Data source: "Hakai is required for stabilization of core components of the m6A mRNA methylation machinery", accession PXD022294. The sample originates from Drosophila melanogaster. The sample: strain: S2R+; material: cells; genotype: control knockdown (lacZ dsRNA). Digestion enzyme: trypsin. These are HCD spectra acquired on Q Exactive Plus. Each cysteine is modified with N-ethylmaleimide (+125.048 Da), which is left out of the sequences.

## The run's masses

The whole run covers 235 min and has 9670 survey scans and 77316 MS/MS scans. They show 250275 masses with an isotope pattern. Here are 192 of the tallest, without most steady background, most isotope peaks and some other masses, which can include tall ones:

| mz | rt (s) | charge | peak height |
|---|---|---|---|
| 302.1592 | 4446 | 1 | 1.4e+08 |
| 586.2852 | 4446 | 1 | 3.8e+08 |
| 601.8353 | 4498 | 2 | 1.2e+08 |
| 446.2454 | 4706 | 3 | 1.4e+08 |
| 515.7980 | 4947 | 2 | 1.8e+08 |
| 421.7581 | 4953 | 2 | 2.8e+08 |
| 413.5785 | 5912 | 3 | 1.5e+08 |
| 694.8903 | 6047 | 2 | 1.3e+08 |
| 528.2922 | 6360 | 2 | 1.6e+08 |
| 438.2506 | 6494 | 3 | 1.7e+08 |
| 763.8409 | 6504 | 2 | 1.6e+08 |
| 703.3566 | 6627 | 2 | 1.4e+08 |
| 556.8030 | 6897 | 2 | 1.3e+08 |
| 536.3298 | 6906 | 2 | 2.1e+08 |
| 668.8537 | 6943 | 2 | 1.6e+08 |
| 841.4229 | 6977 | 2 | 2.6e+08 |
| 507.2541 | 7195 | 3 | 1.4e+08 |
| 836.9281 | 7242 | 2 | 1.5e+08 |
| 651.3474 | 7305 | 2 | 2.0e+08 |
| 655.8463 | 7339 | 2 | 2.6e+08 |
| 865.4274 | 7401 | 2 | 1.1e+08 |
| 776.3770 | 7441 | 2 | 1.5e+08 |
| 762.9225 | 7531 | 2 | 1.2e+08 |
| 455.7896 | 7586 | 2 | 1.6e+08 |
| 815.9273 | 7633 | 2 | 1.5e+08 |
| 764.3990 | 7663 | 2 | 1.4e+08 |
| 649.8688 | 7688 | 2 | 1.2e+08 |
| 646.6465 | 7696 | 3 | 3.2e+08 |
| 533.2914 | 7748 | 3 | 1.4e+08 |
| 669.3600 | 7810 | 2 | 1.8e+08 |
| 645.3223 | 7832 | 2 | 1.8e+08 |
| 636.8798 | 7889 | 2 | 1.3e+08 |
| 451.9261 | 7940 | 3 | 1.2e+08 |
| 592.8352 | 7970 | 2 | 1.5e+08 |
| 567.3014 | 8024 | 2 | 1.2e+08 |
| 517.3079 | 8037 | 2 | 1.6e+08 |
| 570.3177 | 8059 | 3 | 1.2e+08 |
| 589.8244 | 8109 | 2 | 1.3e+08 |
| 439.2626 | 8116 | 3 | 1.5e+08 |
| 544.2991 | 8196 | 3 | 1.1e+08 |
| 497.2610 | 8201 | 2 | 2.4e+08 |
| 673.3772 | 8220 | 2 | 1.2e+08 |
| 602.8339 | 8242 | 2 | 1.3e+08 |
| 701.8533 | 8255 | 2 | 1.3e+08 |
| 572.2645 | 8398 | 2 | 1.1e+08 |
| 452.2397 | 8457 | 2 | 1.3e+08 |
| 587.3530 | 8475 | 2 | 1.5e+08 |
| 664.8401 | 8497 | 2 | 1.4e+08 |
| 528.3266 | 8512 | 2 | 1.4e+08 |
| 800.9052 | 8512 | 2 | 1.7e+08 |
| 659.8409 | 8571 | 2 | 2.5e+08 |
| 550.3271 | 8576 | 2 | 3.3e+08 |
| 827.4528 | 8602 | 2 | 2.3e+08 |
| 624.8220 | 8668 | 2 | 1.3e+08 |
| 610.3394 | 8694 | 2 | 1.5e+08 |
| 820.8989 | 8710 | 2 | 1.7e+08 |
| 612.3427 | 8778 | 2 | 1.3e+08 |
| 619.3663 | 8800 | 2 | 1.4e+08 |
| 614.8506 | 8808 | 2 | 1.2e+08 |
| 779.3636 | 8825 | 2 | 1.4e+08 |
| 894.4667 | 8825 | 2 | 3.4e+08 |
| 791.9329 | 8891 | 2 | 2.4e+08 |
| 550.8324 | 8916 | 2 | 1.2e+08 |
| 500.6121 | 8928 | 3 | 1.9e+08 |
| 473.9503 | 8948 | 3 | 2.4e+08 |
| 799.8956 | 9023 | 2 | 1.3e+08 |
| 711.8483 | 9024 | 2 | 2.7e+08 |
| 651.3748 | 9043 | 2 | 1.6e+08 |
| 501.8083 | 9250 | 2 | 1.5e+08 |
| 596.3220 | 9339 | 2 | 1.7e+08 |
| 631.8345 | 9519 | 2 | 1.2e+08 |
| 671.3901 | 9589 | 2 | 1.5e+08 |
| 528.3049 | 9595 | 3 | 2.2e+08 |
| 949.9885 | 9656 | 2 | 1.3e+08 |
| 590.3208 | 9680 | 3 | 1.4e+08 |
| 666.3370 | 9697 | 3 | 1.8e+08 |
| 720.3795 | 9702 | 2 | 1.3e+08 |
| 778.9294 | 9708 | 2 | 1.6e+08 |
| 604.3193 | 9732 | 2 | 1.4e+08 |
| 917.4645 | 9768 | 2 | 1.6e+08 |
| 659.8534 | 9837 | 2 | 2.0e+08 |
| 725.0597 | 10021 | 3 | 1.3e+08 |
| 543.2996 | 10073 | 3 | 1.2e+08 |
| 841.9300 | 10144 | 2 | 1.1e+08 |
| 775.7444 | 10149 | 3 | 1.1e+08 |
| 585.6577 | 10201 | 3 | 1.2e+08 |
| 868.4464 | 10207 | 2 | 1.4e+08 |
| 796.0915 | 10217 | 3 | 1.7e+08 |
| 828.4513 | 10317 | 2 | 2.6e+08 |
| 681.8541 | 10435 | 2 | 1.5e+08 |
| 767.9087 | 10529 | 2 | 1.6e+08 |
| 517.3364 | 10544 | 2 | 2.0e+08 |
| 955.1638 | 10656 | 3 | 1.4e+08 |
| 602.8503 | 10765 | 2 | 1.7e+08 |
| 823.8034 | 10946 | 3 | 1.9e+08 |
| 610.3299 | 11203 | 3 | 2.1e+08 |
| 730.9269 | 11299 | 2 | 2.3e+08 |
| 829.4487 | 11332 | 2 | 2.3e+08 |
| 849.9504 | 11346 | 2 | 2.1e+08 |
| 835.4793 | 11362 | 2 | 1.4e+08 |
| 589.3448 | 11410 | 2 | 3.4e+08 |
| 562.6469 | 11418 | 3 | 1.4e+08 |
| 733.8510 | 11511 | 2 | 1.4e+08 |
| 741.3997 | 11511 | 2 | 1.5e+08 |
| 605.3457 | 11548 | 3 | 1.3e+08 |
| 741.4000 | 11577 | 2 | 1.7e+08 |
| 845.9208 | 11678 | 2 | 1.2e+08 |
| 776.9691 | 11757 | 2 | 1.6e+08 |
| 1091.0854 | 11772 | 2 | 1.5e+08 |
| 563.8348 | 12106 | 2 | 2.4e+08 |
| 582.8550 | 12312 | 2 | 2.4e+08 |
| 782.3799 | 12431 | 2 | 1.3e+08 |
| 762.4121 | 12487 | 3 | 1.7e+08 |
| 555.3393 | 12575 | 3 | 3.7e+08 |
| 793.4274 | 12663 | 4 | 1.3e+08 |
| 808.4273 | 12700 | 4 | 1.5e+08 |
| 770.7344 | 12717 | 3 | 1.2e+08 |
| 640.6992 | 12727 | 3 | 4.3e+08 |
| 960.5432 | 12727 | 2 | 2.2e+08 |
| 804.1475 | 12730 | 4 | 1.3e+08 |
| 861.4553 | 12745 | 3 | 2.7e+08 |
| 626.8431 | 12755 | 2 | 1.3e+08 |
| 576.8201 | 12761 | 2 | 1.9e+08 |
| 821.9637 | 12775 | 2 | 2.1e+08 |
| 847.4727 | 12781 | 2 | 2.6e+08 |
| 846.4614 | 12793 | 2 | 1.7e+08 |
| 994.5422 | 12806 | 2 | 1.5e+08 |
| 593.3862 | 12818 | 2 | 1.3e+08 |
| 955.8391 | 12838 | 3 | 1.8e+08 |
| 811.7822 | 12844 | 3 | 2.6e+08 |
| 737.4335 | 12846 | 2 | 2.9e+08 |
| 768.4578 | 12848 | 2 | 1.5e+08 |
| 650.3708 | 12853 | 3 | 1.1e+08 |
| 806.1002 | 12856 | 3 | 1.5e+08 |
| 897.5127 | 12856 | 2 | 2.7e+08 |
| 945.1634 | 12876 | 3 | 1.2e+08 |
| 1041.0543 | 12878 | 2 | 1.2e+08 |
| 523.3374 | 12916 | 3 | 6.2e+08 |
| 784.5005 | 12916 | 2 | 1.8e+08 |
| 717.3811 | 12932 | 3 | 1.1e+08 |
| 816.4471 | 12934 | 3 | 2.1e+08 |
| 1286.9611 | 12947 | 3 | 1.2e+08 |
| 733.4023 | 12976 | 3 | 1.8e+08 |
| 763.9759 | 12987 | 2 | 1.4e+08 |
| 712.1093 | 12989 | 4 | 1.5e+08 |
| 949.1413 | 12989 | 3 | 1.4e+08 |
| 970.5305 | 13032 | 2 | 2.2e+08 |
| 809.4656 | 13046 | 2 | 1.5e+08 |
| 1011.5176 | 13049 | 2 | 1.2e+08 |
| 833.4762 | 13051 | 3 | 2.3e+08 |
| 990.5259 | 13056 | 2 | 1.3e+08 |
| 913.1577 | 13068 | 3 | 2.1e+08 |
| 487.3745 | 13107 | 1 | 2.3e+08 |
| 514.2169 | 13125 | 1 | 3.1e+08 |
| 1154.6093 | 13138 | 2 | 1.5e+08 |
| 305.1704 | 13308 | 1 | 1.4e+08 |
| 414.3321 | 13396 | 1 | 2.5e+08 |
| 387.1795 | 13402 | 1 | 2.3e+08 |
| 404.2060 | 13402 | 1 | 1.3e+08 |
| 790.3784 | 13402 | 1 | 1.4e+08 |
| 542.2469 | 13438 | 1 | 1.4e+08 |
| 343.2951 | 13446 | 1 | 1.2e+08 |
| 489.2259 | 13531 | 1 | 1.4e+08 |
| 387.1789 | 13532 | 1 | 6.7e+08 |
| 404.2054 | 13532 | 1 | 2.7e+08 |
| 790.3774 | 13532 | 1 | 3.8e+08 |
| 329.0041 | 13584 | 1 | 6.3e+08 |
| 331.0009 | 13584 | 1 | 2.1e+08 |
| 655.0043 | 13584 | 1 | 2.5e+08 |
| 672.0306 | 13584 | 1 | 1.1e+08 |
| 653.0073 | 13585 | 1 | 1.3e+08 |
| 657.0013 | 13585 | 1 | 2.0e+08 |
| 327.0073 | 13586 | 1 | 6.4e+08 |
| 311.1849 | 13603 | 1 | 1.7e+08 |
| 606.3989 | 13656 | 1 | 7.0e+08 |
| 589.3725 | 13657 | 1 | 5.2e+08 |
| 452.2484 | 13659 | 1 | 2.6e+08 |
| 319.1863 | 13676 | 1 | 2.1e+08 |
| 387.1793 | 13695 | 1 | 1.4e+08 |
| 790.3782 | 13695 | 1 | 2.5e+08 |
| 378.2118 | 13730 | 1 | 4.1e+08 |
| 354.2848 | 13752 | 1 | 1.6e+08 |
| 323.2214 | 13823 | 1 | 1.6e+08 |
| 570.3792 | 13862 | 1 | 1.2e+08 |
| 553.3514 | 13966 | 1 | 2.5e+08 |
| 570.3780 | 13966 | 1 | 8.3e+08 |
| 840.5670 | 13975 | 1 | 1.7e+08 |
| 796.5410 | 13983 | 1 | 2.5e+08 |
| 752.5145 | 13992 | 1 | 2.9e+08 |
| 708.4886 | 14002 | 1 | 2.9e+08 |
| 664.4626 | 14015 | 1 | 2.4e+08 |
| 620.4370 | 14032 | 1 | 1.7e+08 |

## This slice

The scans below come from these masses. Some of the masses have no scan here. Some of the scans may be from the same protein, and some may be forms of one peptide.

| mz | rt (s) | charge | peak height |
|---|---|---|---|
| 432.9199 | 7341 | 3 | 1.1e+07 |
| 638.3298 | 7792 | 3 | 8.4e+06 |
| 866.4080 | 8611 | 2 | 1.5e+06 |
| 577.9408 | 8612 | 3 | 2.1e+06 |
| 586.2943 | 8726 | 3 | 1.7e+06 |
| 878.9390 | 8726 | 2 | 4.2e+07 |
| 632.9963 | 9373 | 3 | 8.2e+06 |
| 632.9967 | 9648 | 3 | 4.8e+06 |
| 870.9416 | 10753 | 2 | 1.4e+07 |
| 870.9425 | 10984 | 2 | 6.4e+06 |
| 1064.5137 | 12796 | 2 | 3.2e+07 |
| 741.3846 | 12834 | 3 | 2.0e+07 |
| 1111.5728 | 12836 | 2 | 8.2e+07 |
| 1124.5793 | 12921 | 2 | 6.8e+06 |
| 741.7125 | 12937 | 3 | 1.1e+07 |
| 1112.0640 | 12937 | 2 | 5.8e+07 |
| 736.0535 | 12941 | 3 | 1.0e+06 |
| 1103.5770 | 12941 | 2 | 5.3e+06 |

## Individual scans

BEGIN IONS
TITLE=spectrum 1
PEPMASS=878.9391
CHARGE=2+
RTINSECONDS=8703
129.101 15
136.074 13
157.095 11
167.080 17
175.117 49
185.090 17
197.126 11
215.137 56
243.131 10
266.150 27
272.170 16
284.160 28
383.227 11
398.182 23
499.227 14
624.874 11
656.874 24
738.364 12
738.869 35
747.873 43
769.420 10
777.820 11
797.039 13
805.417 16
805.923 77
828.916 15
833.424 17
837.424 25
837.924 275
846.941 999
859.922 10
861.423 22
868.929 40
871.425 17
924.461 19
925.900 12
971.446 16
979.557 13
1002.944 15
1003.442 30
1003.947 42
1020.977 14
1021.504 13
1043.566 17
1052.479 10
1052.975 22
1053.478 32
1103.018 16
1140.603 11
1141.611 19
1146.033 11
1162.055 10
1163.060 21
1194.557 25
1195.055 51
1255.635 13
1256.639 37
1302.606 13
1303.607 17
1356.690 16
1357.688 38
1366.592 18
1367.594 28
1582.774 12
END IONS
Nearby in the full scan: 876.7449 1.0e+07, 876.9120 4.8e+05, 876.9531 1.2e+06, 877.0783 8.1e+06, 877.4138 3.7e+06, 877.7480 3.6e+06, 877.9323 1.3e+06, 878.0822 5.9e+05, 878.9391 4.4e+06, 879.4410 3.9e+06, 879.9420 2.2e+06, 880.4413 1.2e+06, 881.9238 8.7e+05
Likeliest peptide: CSERLPLPM[+15.9949]SEVVR (very likely)
Matched peaks: 175.117: y1; 833.424: y7; 1043.566: y9; 656.874: y11++; 924.461: b7; 1021.504: b8; 1582.774: b13; 769.420: y7-CH4SO; 979.557: y9-CH4SO; 624.874: y11-CH4SO++; 1366.592: b11-H2O; 1367.594: b11-NH3; 846.941: prec-CH4SO++

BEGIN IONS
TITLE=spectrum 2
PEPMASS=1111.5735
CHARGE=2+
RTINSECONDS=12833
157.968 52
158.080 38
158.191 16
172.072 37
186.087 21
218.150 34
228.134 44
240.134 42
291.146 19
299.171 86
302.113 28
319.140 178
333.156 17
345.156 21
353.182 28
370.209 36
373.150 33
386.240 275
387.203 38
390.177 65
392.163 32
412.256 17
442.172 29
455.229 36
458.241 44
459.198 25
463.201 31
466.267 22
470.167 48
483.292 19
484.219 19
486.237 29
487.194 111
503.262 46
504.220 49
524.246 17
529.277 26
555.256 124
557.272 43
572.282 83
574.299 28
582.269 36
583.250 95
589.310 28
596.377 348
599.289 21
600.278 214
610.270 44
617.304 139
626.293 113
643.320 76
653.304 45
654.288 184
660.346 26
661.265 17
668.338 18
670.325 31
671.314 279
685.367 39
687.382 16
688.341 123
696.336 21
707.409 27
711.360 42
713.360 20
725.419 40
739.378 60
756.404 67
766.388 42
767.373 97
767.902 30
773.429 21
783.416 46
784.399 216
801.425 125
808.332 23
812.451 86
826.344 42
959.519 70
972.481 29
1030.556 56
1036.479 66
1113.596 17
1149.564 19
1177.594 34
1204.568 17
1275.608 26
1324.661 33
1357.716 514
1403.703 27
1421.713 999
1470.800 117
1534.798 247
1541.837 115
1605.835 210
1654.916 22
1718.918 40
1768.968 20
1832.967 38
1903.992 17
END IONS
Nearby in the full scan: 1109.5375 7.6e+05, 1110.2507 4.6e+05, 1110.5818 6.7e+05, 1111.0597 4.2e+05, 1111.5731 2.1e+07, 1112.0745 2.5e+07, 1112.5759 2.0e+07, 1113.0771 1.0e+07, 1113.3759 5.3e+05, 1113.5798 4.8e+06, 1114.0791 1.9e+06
Likeliest peptide: NGFANLALPFM[+15.9949]AFSEPLPAAK (near certain)
Matched peaks: 218.150: y2; 386.240: y4; 596.377: y6; 725.419: y7; 812.451: y8; 959.519: y9; 1030.556: y10; 1177.594: y11; 1324.661: y12; 1421.713: y13; 711.360: y13++; 1534.798: y14; 767.902: y14++; 1605.835: y15; 1718.918: y16; 1832.967: y17; 1903.992: y18; 172.072: b2; 319.140: b3; 390.177: b4; 504.220: b5; 617.304: b6; 688.341: b7; 801.425: b8; 707.409: y7-H2O; 1113.596: y11-CH4SO; 1357.716: y13-CH4SO; 1403.703: y13-H2O; 1470.800: y14-CH4SO; 1541.837: y15-CH4SO; 1654.916: y16-CH4SO; 1768.968: y17-CH4SO; 302.113: b3-NH3; 373.150: b4-NH3; 487.194: b5-NH3; 599.289: b6-H2O; 600.278: b6-NH3; 670.325: b7-H2O; 671.314: b7-NH3; 783.416: b8-H2O; 784.399: b8-NH3; 291.146: a3; 589.310: a6; 660.346: a7; 773.429: a8; 186.087: AN internal; 228.134: NL internal; 240.134: PAA internal; 299.171: ANL internal; 333.156: FAN internal; 370.209: ANLA internal; 392.163: PFM[+15.9949] internal; 412.256: NLAL internal; 463.201: PFM[+15.9949]A internal; 610.270: PFM[+15.9949]AF internal

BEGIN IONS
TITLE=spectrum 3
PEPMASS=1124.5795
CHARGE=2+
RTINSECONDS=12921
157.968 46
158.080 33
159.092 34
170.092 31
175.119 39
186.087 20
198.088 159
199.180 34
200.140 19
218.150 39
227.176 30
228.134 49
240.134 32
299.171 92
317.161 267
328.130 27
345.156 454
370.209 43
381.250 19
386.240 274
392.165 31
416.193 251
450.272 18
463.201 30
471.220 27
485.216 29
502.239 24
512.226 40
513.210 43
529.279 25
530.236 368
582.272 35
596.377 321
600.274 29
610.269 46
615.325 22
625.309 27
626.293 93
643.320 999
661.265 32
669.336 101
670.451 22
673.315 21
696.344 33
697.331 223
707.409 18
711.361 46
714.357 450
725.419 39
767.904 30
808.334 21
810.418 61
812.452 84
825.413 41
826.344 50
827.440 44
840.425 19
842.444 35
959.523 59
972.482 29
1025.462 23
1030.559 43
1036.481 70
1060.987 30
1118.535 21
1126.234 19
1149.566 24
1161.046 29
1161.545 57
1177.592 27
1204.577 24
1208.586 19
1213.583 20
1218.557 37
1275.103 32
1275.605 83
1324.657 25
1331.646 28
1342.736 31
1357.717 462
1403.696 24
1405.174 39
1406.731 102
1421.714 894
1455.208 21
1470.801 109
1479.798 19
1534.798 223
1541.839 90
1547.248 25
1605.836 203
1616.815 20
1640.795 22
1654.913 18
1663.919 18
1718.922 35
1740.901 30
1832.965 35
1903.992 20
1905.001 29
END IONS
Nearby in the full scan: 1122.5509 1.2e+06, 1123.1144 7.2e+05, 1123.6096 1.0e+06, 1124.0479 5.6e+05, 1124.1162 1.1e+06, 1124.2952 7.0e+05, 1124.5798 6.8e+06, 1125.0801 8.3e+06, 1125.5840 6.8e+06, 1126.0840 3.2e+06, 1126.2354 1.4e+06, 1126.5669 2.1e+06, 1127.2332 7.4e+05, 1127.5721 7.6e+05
Compared with scan 2, this peptide measures about 26.01 Da heavier. The peaks in common include that scan's y13, y13++, y14, y14++, y15, y16, y17 and y18. Moved by the same mass: scan 2's b2 to 198.088, b3 to 345.156, b4 to 416.193, b5 to 530.236, b6 to 643.320.
Likeliest peptide: [+26.0157]-NGFANLALPFM[+15.9949]AFSEPLPAAK (likely)
Matched peaks: 218.150: y2; 386.240: y4; 596.377: y6; 725.419: y7; 812.452: y8; 959.523: y9; 1030.559: y10; 1177.592: y11; 1324.657: y12; 1421.714: y13; 711.361: y13++; 1534.798: y14; 767.904: y14++; 1605.836: y15; 1718.922: y16; 1832.965: y17; 1903.992: y18; 198.088: b2; 345.156: b3; 416.193: b4; 530.236: b5; 643.320: b6; 714.357: b7; 827.440: b8; 200.140: y2-H2O; 707.409: y7-H2O; 1357.717: y13-CH4SO; 1403.696: y13-H2O; 1470.801: y14-CH4SO; 1541.839: y15-CH4SO; 1654.913: y16-CH4SO; 328.130: b3-NH3; 512.226: b5-H2O; 513.210: b5-NH3; 625.309: b6-H2O; 626.293: b6-NH3; 696.344: b7-H2O; 697.331: b7-NH3; 810.418: b8-NH3; 170.092: a2; 317.161: a3; 502.239: a5; 615.325: a6; 186.087: AN internal; 228.134: NL internal; 240.134: PAA internal; 299.171: ANL internal; 370.209: ANLA internal; 392.165: PFM[+15.9949] internal; 450.272: PLPAA internal; 463.201: PFM[+15.9949]A internal; 610.269: PFM[+15.9949]AF internal; 1905.001: y18 iso1

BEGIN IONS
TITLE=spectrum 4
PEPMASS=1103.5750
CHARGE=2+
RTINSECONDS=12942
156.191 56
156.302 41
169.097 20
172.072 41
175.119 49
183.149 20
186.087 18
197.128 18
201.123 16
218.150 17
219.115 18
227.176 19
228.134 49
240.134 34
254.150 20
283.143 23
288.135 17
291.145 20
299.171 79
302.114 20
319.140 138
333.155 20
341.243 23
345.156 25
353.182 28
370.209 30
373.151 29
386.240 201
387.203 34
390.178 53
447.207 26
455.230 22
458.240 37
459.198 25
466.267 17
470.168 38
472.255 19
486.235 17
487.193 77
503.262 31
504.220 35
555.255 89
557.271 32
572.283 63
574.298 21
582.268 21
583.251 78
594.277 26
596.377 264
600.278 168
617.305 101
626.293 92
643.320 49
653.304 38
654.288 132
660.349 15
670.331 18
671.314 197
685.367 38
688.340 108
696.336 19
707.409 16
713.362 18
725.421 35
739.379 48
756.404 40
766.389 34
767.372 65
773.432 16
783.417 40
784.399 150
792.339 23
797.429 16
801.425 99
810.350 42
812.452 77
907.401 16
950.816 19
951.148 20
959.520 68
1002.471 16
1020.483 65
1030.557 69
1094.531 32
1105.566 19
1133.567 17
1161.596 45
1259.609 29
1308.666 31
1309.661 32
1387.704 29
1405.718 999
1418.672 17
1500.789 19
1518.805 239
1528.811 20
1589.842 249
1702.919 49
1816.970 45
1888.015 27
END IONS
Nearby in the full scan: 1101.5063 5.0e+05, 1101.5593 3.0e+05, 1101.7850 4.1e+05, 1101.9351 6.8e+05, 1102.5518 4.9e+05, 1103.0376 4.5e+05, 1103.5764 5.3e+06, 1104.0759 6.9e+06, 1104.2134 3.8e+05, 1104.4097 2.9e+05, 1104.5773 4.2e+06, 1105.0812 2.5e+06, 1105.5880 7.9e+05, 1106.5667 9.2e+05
Relative to scan 2, the neutral mass is about 16.00 Da lighter. Shared peaks include that scan's b8, y2, y4, y6, y7, y8, y9 and y10. Shifted by that mass: scan 2's y11 to 1161.596, y12 to 1308.666, y13 to 1405.718, y14 to 1518.805, y15 to 1589.842.
Likeliest peptide: NGFANLALPFMAFSEPLPAAK (near certain)
Matched peaks: 218.150: y2; 386.240: y4; 596.377: y6; 725.421: y7; 812.452: y8; 959.520: y9; 1030.557: y10; 1161.596: y11; 1308.666: y12; 1405.718: y13; 1518.805: y14; 1589.842: y15; 1702.919: y16; 1816.970: y17; 1888.015: y18; 172.072: b2; 319.140: b3; 390.178: b4; 504.220: b5; 617.305: b6; 688.340: b7; 801.425: b8; 201.123: y2-NH3; 707.409: y7-H2O; 1387.704: y13-H2O; 1500.789: y14-H2O; 302.114: b3-NH3; 373.151: b4-NH3; 487.193: b5-NH3; 600.278: b6-NH3; 670.331: b7-H2O; 671.314: b7-NH3; 783.417: b8-H2O; 784.399: b8-NH3; 291.145: a3; 660.349: a7; 773.432: a8; 169.097: PA internal; 186.087: AN internal; 219.115: FA internal; 228.134: NL internal; 240.134: PAA internal; 299.171: ANL internal; 333.155: FAN internal; 370.209: ANLA internal; 447.207: PFMA internal; 594.277: PFMAF internal; 1309.661: y12 iso1

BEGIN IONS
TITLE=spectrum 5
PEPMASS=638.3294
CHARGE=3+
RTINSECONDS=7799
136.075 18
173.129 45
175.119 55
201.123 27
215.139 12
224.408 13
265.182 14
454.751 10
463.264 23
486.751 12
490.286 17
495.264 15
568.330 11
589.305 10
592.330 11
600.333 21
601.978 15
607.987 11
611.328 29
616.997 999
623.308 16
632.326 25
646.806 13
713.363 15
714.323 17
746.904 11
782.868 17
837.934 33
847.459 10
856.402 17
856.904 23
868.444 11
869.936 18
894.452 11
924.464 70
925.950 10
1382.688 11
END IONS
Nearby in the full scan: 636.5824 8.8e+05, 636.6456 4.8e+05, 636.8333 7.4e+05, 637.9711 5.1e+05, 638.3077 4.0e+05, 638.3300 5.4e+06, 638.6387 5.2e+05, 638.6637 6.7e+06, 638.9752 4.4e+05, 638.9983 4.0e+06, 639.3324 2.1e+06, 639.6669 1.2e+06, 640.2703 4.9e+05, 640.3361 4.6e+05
Likeliest peptide: CSERLPLPM[+15.9949]SEVVRR (very likely)
Matched peaks: 175.119: y1; 265.182: y4++; 495.264: y8++; 600.333: y10++; 490.286: y12+++; 714.323: b5; 924.464: b7; 869.936: b14++; 463.264: y8-CH4SO++; 486.751: y8-NH3++; 568.330: y10-CH4SO++; 616.997: prec-CH4SO+++; 632.326: prec-H2O+++

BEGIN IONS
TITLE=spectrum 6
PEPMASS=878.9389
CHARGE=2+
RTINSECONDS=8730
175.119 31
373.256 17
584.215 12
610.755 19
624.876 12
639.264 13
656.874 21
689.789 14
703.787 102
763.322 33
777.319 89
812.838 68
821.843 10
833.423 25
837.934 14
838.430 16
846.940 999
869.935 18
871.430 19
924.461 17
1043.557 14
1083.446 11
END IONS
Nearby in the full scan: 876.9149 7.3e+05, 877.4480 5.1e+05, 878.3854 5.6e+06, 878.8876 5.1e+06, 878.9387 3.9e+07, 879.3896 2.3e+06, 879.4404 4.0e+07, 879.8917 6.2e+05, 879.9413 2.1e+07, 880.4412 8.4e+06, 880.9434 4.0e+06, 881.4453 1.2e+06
The same precursor as scan 1 and at about the same time. Shared peaks include that scan's b7, y1, y7, y9 and y11++.
Likeliest peptide: CSERLPLPM[+15.9949]SEVVR (very likely)
Matched peaks: 175.119: y1; 373.256: y3; 833.423: y7; 1043.557: y9; 656.874: y11++; 924.461: b7; 624.876: y11-CH4SO++; 584.215: b4-NH3; 846.940: prec-CH4SO++; 869.935: prec-H2O++

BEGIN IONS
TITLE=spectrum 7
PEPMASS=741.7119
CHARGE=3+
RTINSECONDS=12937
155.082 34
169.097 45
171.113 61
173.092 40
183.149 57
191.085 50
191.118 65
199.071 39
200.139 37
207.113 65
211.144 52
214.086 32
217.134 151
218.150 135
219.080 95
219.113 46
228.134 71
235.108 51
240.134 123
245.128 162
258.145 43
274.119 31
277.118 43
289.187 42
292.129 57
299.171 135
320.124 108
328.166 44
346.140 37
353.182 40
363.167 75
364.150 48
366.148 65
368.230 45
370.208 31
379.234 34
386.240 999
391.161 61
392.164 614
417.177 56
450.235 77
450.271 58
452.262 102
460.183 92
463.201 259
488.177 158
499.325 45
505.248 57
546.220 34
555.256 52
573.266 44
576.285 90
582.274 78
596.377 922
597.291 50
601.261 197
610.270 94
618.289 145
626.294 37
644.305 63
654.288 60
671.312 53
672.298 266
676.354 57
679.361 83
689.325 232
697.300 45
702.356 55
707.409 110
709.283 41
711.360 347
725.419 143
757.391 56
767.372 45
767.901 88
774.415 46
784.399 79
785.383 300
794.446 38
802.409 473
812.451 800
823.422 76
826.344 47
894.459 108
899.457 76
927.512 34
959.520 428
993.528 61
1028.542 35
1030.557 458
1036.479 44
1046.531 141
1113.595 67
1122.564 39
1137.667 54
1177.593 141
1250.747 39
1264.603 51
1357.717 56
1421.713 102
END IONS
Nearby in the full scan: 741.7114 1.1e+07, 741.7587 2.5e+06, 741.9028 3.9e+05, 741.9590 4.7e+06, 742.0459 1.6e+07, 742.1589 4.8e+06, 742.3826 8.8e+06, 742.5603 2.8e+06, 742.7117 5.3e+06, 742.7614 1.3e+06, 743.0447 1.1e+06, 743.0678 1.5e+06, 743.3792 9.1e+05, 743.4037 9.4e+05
Against scan 2, the neutral mass is about 0.98 Da heavier. Shared peaks include scan 2's y7, y8, y9, y10, y11, y13, y13++ and y14++. Moved by the same mass: that scan's b3 to 320.124, b4 to 391.161, b6 to 618.289, b7 to 689.325, b8 to 802.409.
Likeliest peptide: N[+0.9840]GFANLALPFM[+15.9949]AFSEPLPAAK (very likely)
Matched peaks: 218.150: y2; 289.187: y3; 386.240: y4; 499.325: y5; 596.377: y6; 725.419: y7; 812.451: y8; 959.520: y9; 1030.557: y10; 1177.593: y11; 1421.713: y13; 711.360: y13++; 767.901: y14++; 320.124: b3; 391.161: b4; 618.289: b6; 689.325: b7; 802.409: b8; 899.457: b9; 1046.531: b10; 1264.603: b12; 200.139: y2-H2O; 368.230: y4-H2O; 707.409: y7-H2O; 794.446: y8-H2O; 1113.595: y11-CH4SO; 1357.717: y13-CH4SO; 679.361: y13-CH4SO++; 702.356: y13-H2O++; 488.177: b5-NH3; 601.261: b6-NH3; 671.312: b7-H2O; 672.298: b7-NH3; 784.399: b8-H2O; 785.383: b8-NH3; 292.129: a3; 363.167: a4; 774.415: a8; 169.097: PA internal; 183.149: LP-CO internal; 191.085: M[+15.9949]A-CO internal; 191.118: FA-CO internal; 207.113: FS-CO internal; 211.144: LP internal; 217.134: PF-CO internal; 219.080: M[+15.9949]A internal; 219.113: FA internal; 228.134: NL internal; 235.108: FS internal; 240.134: PAA internal; 245.128: PF internal; 299.171: ANL internal; 346.140: FSE-H2O internal; 364.150: FSE internal; 366.148: FM[+15.9949]A internal; 370.208: ANLA internal; 379.234: PLPA internal; 392.164: PFM[+15.9949] internal; 450.271: PLPAA internal; 463.201: PFM[+15.9949]A internal; 505.248: LPFM[+15.9949] internal; 610.270: PFM[+15.9949]AF internal; 697.300: PFM[+15.9949]AFS internal

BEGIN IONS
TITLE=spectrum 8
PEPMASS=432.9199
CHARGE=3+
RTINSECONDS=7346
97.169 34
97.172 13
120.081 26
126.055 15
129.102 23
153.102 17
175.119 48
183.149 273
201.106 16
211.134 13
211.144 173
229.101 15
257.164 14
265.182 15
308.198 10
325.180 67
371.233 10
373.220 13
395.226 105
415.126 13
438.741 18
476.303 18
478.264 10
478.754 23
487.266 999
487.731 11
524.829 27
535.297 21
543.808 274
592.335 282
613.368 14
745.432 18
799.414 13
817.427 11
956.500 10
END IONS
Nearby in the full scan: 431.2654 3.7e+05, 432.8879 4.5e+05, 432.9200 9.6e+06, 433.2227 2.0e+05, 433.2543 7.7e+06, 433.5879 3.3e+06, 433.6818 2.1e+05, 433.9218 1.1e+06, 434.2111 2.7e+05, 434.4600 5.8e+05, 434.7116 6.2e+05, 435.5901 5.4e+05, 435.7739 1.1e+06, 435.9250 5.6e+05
Likeliest peptide: LPLPMSEVVRR (near certain)
Matched peaks: 175.119: y1; 265.182: y4++; 745.432: y6; 373.220: y6++; 438.741: y7++; 487.266: y8++; 325.180: y8+++; 543.808: y9++; 592.335: y10++; 395.226: y10+++; 211.144: b2; 956.500: y8-NH3; 478.264: y8-H2O++; 478.754: y8-NH3++; 535.297: y9-NH3++; 183.149: a2; 201.106: PM-CO internal; 229.101: PM internal; 308.198: PLP internal

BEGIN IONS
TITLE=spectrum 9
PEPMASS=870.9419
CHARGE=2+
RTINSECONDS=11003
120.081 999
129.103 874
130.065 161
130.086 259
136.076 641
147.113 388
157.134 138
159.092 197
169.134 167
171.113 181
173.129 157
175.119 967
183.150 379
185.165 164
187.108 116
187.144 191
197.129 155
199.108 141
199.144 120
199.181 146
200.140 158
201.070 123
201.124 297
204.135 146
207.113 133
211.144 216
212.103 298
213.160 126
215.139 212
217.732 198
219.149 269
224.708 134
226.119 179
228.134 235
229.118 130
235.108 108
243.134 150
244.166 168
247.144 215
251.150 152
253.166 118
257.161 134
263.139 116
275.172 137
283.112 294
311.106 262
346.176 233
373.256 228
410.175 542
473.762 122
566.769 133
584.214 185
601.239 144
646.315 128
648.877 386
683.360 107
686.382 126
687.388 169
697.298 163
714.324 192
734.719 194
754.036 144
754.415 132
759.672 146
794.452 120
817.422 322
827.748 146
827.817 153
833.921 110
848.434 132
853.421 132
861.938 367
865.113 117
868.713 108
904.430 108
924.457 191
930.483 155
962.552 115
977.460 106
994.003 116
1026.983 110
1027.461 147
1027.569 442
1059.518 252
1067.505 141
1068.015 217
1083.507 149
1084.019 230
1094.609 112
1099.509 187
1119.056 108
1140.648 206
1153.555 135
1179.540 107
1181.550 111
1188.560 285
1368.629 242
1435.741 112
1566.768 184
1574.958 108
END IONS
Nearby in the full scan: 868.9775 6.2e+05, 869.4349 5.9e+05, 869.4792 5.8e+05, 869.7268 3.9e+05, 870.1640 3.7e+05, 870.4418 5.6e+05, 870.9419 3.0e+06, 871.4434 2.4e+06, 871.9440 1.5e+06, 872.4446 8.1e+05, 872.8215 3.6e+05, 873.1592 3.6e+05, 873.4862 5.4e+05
Compared with scan 6, the neutral mass is about 15.99 Da lighter. Shared peaks include that scan's b7, y1 and y3. Moved by the same mass, divided by the ion's charge: that scan's y7 to 817.422, y9 to 1027.569, y11++ to 648.877.
Likeliest peptide: CSERLPLPMSEVVR (very likely)
Matched peaks: 175.119: y1; 373.256: y3; 817.422: y7; 1027.569: y9; 1140.648: y10; 648.877: y11++; 601.239: b4; 714.324: b5; 924.457: b7; 1368.629: b11; 1566.768: b13; 257.161: y2-NH3; 584.214: b4-NH3; 697.298: b5-NH3; 201.070: a1; 861.938: prec-H2O++

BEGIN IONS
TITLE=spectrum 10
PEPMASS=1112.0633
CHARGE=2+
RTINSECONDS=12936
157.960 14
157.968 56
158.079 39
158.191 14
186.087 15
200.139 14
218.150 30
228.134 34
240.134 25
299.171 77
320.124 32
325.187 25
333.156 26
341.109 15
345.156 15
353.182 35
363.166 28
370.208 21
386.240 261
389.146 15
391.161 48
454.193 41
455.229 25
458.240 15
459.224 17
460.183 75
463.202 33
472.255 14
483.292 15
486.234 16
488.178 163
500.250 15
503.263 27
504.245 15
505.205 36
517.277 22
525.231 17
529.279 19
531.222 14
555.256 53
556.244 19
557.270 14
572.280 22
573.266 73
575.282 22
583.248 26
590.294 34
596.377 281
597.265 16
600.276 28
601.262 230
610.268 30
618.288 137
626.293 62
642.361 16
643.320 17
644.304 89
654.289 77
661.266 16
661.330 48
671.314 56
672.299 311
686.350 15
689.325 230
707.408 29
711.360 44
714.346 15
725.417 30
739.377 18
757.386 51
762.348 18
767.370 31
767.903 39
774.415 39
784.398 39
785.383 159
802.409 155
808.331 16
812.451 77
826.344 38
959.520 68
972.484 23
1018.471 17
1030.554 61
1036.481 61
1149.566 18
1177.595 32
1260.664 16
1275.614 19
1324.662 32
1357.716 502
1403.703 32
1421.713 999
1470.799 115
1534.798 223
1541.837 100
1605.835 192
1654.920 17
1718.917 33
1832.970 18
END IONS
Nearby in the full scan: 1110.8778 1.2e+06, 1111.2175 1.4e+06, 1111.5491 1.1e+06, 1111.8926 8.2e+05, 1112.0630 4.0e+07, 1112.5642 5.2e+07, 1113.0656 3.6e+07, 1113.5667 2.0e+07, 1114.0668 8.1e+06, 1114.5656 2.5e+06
The same neutral mass as scan 7, at another charge and at about the same time. The peaks in common include that scan's y7, y8, y9, y10, y11, y13, y13++ and y14++.
Likeliest peptide: N[+0.9840]GFANLALPFM[+15.9949]AFSEPLPAAK (very likely)
Matched peaks: 218.150: y2; 386.240: y4; 596.377: y6; 725.417: y7; 812.451: y8; 959.520: y9; 1030.554: y10; 1177.595: y11; 1324.662: y12; 1421.713: y13; 711.360: y13++; 1534.798: y14; 767.903: y14++; 1605.835: y15; 1718.917: y16; 1832.970: y17; 320.124: b3; 391.161: b4; 505.205: b5; 618.288: b6; 689.325: b7; 802.409: b8; 200.139: y2-H2O; 707.408: y7-H2O; 1260.664: y12-CH4SO; 1357.716: y13-CH4SO; 1403.703: y13-H2O; 1470.799: y14-CH4SO; 1541.837: y15-CH4SO; 1654.920: y16-CH4SO; 488.178: b5-NH3; 600.276: b6-H2O; 601.262: b6-NH3; 671.314: b7-H2O; 672.299: b7-NH3; 784.398: b8-H2O; 785.383: b8-NH3; 363.166: a4; 590.294: a6; 661.330: a7; 774.415: a8; 186.087: AN internal; 228.134: NL internal; 240.134: PAA internal; 299.171: ANL internal; 333.156: FAN internal; 370.208: ANLA internal; 463.202: PFM[+15.9949]A internal; 610.268: PFM[+15.9949]AF internal

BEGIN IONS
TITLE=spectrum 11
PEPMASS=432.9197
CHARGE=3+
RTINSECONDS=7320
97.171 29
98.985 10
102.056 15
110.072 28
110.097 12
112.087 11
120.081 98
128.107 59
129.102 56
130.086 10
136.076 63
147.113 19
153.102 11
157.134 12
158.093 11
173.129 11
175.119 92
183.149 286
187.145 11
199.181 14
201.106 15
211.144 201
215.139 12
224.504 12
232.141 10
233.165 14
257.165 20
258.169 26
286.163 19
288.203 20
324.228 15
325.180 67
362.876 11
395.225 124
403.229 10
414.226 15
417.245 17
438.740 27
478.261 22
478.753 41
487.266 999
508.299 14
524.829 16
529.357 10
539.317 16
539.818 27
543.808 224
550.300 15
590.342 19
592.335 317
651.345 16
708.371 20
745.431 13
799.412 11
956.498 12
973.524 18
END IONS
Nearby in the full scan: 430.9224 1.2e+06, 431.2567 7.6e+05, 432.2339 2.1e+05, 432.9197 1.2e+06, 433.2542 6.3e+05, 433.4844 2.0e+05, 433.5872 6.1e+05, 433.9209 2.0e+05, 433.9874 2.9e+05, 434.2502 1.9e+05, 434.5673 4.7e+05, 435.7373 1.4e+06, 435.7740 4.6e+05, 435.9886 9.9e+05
The same precursor as scan 8 and at about the same time. Shared peaks include scan 8's y1, y6, y7++, y8++, y8+++, y9++, y10++ and y10+++.
Likeliest peptide: LPLPMSEVVRR (near certain)
Matched peaks: 175.119: y1; 529.357: y4; 745.431: y6; 438.740: y7++; 973.524: y8; 487.266: y8++; 325.180: y8+++; 543.808: y9++; 362.876: y9+++; 592.335: y10++; 395.225: y10+++; 211.144: b2; 324.228: b3; 158.093: y1-NH3; 956.498: y8-NH3; 478.261: y8-H2O++; 478.753: y8-NH3++; 183.149: a2; 102.056: imm. E; 112.087: imm. R-NH3

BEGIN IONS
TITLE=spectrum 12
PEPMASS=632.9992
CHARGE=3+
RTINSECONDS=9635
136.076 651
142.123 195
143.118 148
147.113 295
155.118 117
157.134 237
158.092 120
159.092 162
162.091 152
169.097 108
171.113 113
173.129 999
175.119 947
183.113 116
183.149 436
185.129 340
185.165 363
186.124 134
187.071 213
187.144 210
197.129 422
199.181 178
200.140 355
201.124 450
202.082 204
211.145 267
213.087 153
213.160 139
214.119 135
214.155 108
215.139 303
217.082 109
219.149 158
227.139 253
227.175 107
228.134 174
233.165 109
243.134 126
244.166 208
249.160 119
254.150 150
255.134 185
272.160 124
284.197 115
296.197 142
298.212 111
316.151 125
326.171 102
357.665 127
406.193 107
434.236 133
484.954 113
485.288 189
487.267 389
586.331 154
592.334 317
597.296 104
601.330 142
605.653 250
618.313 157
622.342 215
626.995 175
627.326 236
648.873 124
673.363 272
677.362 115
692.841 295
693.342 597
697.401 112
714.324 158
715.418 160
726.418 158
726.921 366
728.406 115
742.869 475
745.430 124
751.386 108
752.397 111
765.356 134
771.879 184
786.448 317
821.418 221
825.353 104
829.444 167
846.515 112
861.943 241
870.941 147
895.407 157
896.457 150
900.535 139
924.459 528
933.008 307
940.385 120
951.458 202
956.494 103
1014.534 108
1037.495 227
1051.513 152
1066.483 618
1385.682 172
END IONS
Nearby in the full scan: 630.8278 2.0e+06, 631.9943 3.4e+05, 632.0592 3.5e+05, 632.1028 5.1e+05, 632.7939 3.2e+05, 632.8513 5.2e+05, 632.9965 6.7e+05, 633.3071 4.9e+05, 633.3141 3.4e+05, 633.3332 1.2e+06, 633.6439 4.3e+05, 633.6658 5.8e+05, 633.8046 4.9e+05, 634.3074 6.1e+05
Compared with scan 5, the neutral mass is about 15.99 Da lighter. Shared peaks include that scan's b5, b7 and y1. Moved by the same mass, divided by the ion's charge: scan 5's b14++ to 861.943, y8++ to 487.267, y10++ to 592.334, y12+++ to 484.954.
Likeliest peptide: CSERLPLPMSEVVRR (near certain)
Matched peaks: 175.119: y1; 745.430: y6; 487.267: y8++; 592.334: y10++; 648.873: y11++; 726.921: y12++; 484.954: y12+++; 714.324: b5; 357.665: b5++; 406.193: b6++; 924.459: b7; 861.943: b14++; 158.092: y1-NH3; 728.406: y6-NH3; 956.494: y8-NH3; 626.995: prec-H2O+++; 627.326: prec-NH3+++; 485.288: y12+++ iso1

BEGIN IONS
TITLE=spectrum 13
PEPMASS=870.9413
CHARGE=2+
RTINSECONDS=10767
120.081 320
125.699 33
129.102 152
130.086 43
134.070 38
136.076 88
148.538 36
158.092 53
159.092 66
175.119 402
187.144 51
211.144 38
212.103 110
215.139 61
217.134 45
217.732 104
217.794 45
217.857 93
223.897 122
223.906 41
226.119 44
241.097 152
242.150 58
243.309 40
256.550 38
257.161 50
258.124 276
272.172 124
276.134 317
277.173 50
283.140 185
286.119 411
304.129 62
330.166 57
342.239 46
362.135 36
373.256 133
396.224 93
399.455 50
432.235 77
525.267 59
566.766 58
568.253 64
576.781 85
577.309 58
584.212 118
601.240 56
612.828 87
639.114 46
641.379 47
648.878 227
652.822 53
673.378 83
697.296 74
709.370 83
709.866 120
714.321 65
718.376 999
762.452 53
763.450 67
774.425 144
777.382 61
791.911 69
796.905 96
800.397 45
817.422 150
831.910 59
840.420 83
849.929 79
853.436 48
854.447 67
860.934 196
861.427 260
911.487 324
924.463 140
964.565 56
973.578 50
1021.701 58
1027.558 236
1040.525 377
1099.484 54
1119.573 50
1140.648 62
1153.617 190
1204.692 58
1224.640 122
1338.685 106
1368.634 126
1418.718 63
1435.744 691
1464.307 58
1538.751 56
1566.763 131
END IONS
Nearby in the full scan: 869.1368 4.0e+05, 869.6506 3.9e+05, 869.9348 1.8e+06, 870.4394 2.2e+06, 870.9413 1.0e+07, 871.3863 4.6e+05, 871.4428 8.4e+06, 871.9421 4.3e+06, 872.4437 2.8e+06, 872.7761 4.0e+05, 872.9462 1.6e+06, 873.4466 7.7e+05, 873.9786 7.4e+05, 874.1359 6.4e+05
Same precursor as scan 9, but 4 min earlier. Shared peaks include that scan's b11, b13, y1, y3, y7, y9, y10 and y11++.
Likeliest peptide: CSERLPLPMSEVVR (near certain)
Matched peaks: 175.119: y1; 373.256: y3; 817.422: y7; 1027.558: y9; 1140.648: y10; 648.878: y11++; 601.240: b4; 714.321: b5; 924.463: b7; 576.781: b9++; 1368.634: b11; 1566.763: b13; 158.092: y1-NH3; 257.161: y2-NH3; 800.397: y7-NH3; 584.212: b4-NH3; 697.296: b5-NH3

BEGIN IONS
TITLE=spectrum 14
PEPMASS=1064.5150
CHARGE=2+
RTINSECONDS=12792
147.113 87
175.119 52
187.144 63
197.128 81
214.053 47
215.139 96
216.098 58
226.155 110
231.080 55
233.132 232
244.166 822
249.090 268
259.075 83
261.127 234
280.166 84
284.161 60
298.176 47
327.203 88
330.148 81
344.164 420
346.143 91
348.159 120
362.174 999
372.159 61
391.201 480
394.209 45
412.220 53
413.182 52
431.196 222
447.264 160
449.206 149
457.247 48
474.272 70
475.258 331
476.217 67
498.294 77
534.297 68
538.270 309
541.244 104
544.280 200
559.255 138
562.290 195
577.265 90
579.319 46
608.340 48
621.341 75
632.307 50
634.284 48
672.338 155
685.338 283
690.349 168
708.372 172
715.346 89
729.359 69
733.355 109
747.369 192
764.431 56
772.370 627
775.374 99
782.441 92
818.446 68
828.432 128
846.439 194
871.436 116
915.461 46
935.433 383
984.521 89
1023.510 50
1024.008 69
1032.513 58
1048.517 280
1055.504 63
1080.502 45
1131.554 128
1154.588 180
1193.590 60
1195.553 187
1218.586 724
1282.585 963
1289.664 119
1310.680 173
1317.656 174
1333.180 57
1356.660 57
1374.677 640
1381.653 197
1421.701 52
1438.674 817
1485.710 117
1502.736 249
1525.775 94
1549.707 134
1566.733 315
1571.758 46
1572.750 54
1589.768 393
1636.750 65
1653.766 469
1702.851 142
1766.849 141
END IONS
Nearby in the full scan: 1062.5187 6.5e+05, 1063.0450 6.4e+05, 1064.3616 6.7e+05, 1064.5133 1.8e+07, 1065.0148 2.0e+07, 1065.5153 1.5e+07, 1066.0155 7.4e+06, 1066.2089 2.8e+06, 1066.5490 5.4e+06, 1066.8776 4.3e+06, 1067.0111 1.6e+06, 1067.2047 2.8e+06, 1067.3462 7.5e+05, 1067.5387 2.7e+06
Likeliest peptide: ITM[+15.9949]LSQGVSM[+31.9898]LYSFFMPK (likely) or ITM[+15.9949]LSQGVSMLYSFFM[+31.9898]PK (long shot)
The doubt is over which residue is modified.
Matched peaks under the best match: 147.113: y1; 244.166: y2; 1032.513: y8; 1195.553: y9; 1282.585: y10; 1381.653: y11; 1438.674: y12; 1566.733: y13; 1653.766: y14; 1766.849: y15; 215.139: b2; 362.174: b3; 475.258: b4; 562.290: b5; 690.349: b6; 747.369: b7; 846.439: b8; 226.155: y2-H2O; 1549.707: y13-NH3; 1636.750: y14-NH3; 197.128: b2-H2O; 298.176: b3-CH4SO; 344.164: b3-H2O; 457.247: b4-H2O; 498.294: b5-CH4SO; 544.280: b5-H2O; 672.338: b6-H2O; 729.359: b7-H2O; 782.441: b8-CH4SO; 828.432: b8-H2O; 915.461: b9-H2O; 187.144: a2; 447.264: a4; 534.297: a5; 818.446: a8; 1055.504: prec-H2O++; 216.098: SQ internal; 231.080: TM[+15.9949]-H2O internal; 233.132: M[+15.9949]L-CO internal; 249.090: TM[+15.9949] internal; 261.127: M[+15.9949]L internal; 330.148: M[+15.9949]LS-H2O internal; 348.159: M[+15.9949]LS internal; 449.206: TM[+15.9949]LS internal; 476.217: M[+15.9949]LSQ internal

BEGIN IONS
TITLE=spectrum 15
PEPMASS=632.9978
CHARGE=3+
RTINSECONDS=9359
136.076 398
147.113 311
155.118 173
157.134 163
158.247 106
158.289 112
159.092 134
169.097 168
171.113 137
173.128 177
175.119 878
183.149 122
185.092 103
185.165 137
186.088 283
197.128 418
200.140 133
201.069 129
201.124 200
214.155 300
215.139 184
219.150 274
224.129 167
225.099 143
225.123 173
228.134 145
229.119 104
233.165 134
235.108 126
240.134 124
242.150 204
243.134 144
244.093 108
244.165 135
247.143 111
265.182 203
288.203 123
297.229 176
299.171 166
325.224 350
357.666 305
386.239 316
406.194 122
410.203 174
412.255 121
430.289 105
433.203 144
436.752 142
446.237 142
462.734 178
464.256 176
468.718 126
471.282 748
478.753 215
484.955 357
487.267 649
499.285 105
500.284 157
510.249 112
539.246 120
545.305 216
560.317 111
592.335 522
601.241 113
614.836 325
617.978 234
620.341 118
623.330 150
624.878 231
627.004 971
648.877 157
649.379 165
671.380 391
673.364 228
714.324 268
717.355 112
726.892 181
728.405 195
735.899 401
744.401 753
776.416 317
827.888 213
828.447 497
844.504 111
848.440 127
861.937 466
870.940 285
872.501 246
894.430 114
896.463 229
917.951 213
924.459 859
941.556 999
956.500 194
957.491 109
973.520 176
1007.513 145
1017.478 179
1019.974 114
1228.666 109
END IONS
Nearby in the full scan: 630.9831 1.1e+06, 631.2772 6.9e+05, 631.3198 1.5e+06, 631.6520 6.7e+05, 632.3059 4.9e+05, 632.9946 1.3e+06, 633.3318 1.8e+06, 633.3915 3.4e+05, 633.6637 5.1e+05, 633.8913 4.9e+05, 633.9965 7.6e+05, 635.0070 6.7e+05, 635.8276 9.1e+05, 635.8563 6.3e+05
The same precursor as scan 12, but 5 min earlier. Recurring here: scan 12's b6++, b7, b14++, y1, y8++, y10++, y11++ and y12+++.
Likeliest peptide: CSERLPLPMSEVVRR (near certain)
Matched peaks: 175.119: y1; 430.289: y3; 265.182: y4++; 973.520: y8; 487.267: y8++; 592.335: y10++; 648.877: y11++; 484.955: y12+++; 601.241: b4; 714.324: b5; 357.666: b5++; 406.194: b6++; 924.459: b7; 462.734: b7++; 861.937: b14++; 728.405: y6-NH3; 956.500: y8-NH3; 478.753: y8-NH3++; 201.069: a1; 896.463: a7; 649.379: y11++ iso1

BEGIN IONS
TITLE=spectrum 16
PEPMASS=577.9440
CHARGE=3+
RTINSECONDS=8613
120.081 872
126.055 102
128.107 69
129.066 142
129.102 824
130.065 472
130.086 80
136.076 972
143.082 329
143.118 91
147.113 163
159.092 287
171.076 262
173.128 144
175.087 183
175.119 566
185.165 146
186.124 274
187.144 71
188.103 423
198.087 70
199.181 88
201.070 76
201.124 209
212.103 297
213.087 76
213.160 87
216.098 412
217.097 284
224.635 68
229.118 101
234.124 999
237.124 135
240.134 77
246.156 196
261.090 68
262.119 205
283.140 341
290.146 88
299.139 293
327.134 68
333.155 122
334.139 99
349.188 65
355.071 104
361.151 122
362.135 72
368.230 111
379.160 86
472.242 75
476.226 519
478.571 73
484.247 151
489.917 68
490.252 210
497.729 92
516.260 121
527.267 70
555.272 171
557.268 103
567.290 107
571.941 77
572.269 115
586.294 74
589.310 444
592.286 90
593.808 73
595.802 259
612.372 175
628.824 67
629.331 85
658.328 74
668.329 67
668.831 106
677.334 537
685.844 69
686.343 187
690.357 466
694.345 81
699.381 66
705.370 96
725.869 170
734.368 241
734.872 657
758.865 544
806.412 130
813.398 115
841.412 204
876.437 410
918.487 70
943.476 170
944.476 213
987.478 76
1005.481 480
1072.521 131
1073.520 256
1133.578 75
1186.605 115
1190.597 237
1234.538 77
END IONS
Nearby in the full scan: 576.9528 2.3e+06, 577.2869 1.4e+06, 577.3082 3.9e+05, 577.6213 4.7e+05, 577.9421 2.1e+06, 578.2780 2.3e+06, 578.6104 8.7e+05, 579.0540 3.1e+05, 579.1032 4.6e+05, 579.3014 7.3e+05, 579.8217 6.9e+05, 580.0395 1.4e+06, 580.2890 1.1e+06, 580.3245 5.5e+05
Likeliest peptide: NTYYGKEWTLWDR (near certain)
Matched peaks: 175.119: y1; 290.146: y2; 476.226: y3; 589.310: y4; 690.357: y5; 876.437: y6; 1005.481: y7; 1133.578: y8; 567.290: y8++; 1190.597: y9; 595.802: y9++; 677.334: y10++; 758.865: y11++; 216.098: b2; 379.160: b3; 987.478: y7-H2O; 668.329: y10-H2O++; 198.087: b2-H2O; 361.151: b3-H2O; 362.135: b3-NH3; 188.103: a2; 571.941: prec-H2O+++; 349.188: YGK internal; 136.076: imm. Y; 159.092: imm. W; 668.831: y10-H2O++ iso1

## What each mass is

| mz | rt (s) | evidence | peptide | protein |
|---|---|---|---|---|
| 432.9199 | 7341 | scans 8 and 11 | LPLPMSEVVRR | Uba1 |
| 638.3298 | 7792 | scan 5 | CSERLPLPM[+15.9949]SEVVRR | Uba1 |
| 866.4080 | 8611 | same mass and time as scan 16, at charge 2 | NTYYGKEWTLWDR | Uba1 |
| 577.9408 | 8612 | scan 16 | NTYYGKEWTLWDR | Uba1 |
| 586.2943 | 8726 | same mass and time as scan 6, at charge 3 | CSERLPLPM[+15.9949]SEVVR | Uba1 |
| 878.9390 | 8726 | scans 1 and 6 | CSERLPLPM[+15.9949]SEVVR | Uba1 |
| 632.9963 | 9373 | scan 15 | CSERLPLPMSEVVRR | Uba1 |
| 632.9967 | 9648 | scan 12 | CSERLPLPMSEVVRR | Uba1 |
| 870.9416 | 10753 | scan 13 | CSERLPLPMSEVVR | Uba1 |
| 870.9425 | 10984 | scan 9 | CSERLPLPMSEVVR | Uba1 |
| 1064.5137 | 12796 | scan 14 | ITM[+15.9949]LSQGVSM[+31.9898]LYSFFMPK (site uncertain) | Uba1 |
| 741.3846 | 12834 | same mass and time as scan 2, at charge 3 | NGFANLALPFM[+15.9949]AFSEPLPAAK | Uba1 |
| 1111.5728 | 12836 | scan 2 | NGFANLALPFM[+15.9949]AFSEPLPAAK | Uba1 |
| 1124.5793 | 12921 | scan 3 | [+26.0157]-NGFANLALPFM[+15.9949]AFSEPLPAAK (uncertain) | Uba1, if the peptide is right |
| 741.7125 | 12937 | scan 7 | N[+0.9840]GFANLALPFM[+15.9949]AFSEPLPAAK | Uba1 |
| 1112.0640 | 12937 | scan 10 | N[+0.9840]GFANLALPFM[+15.9949]AFSEPLPAAK | Uba1 |
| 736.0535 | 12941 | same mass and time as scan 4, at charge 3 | NGFANLALPFMAFSEPLPAAK | Uba1 |
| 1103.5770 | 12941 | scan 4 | NGFANLALPFMAFSEPLPAAK | Uba1 |

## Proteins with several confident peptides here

- Scans 1, 2, 4, 5, 6, 7, 8, 9, 10, 11, 12, 13, 14, 15 and 16: 6 peptides of E1 ubiquitin-activating enzyme (Uba1, Q8T0L3). These scans cover residues 1063-1096, 1120-1137 and 1140-1154 of its 1191 residues. Scan 3 may belong here too.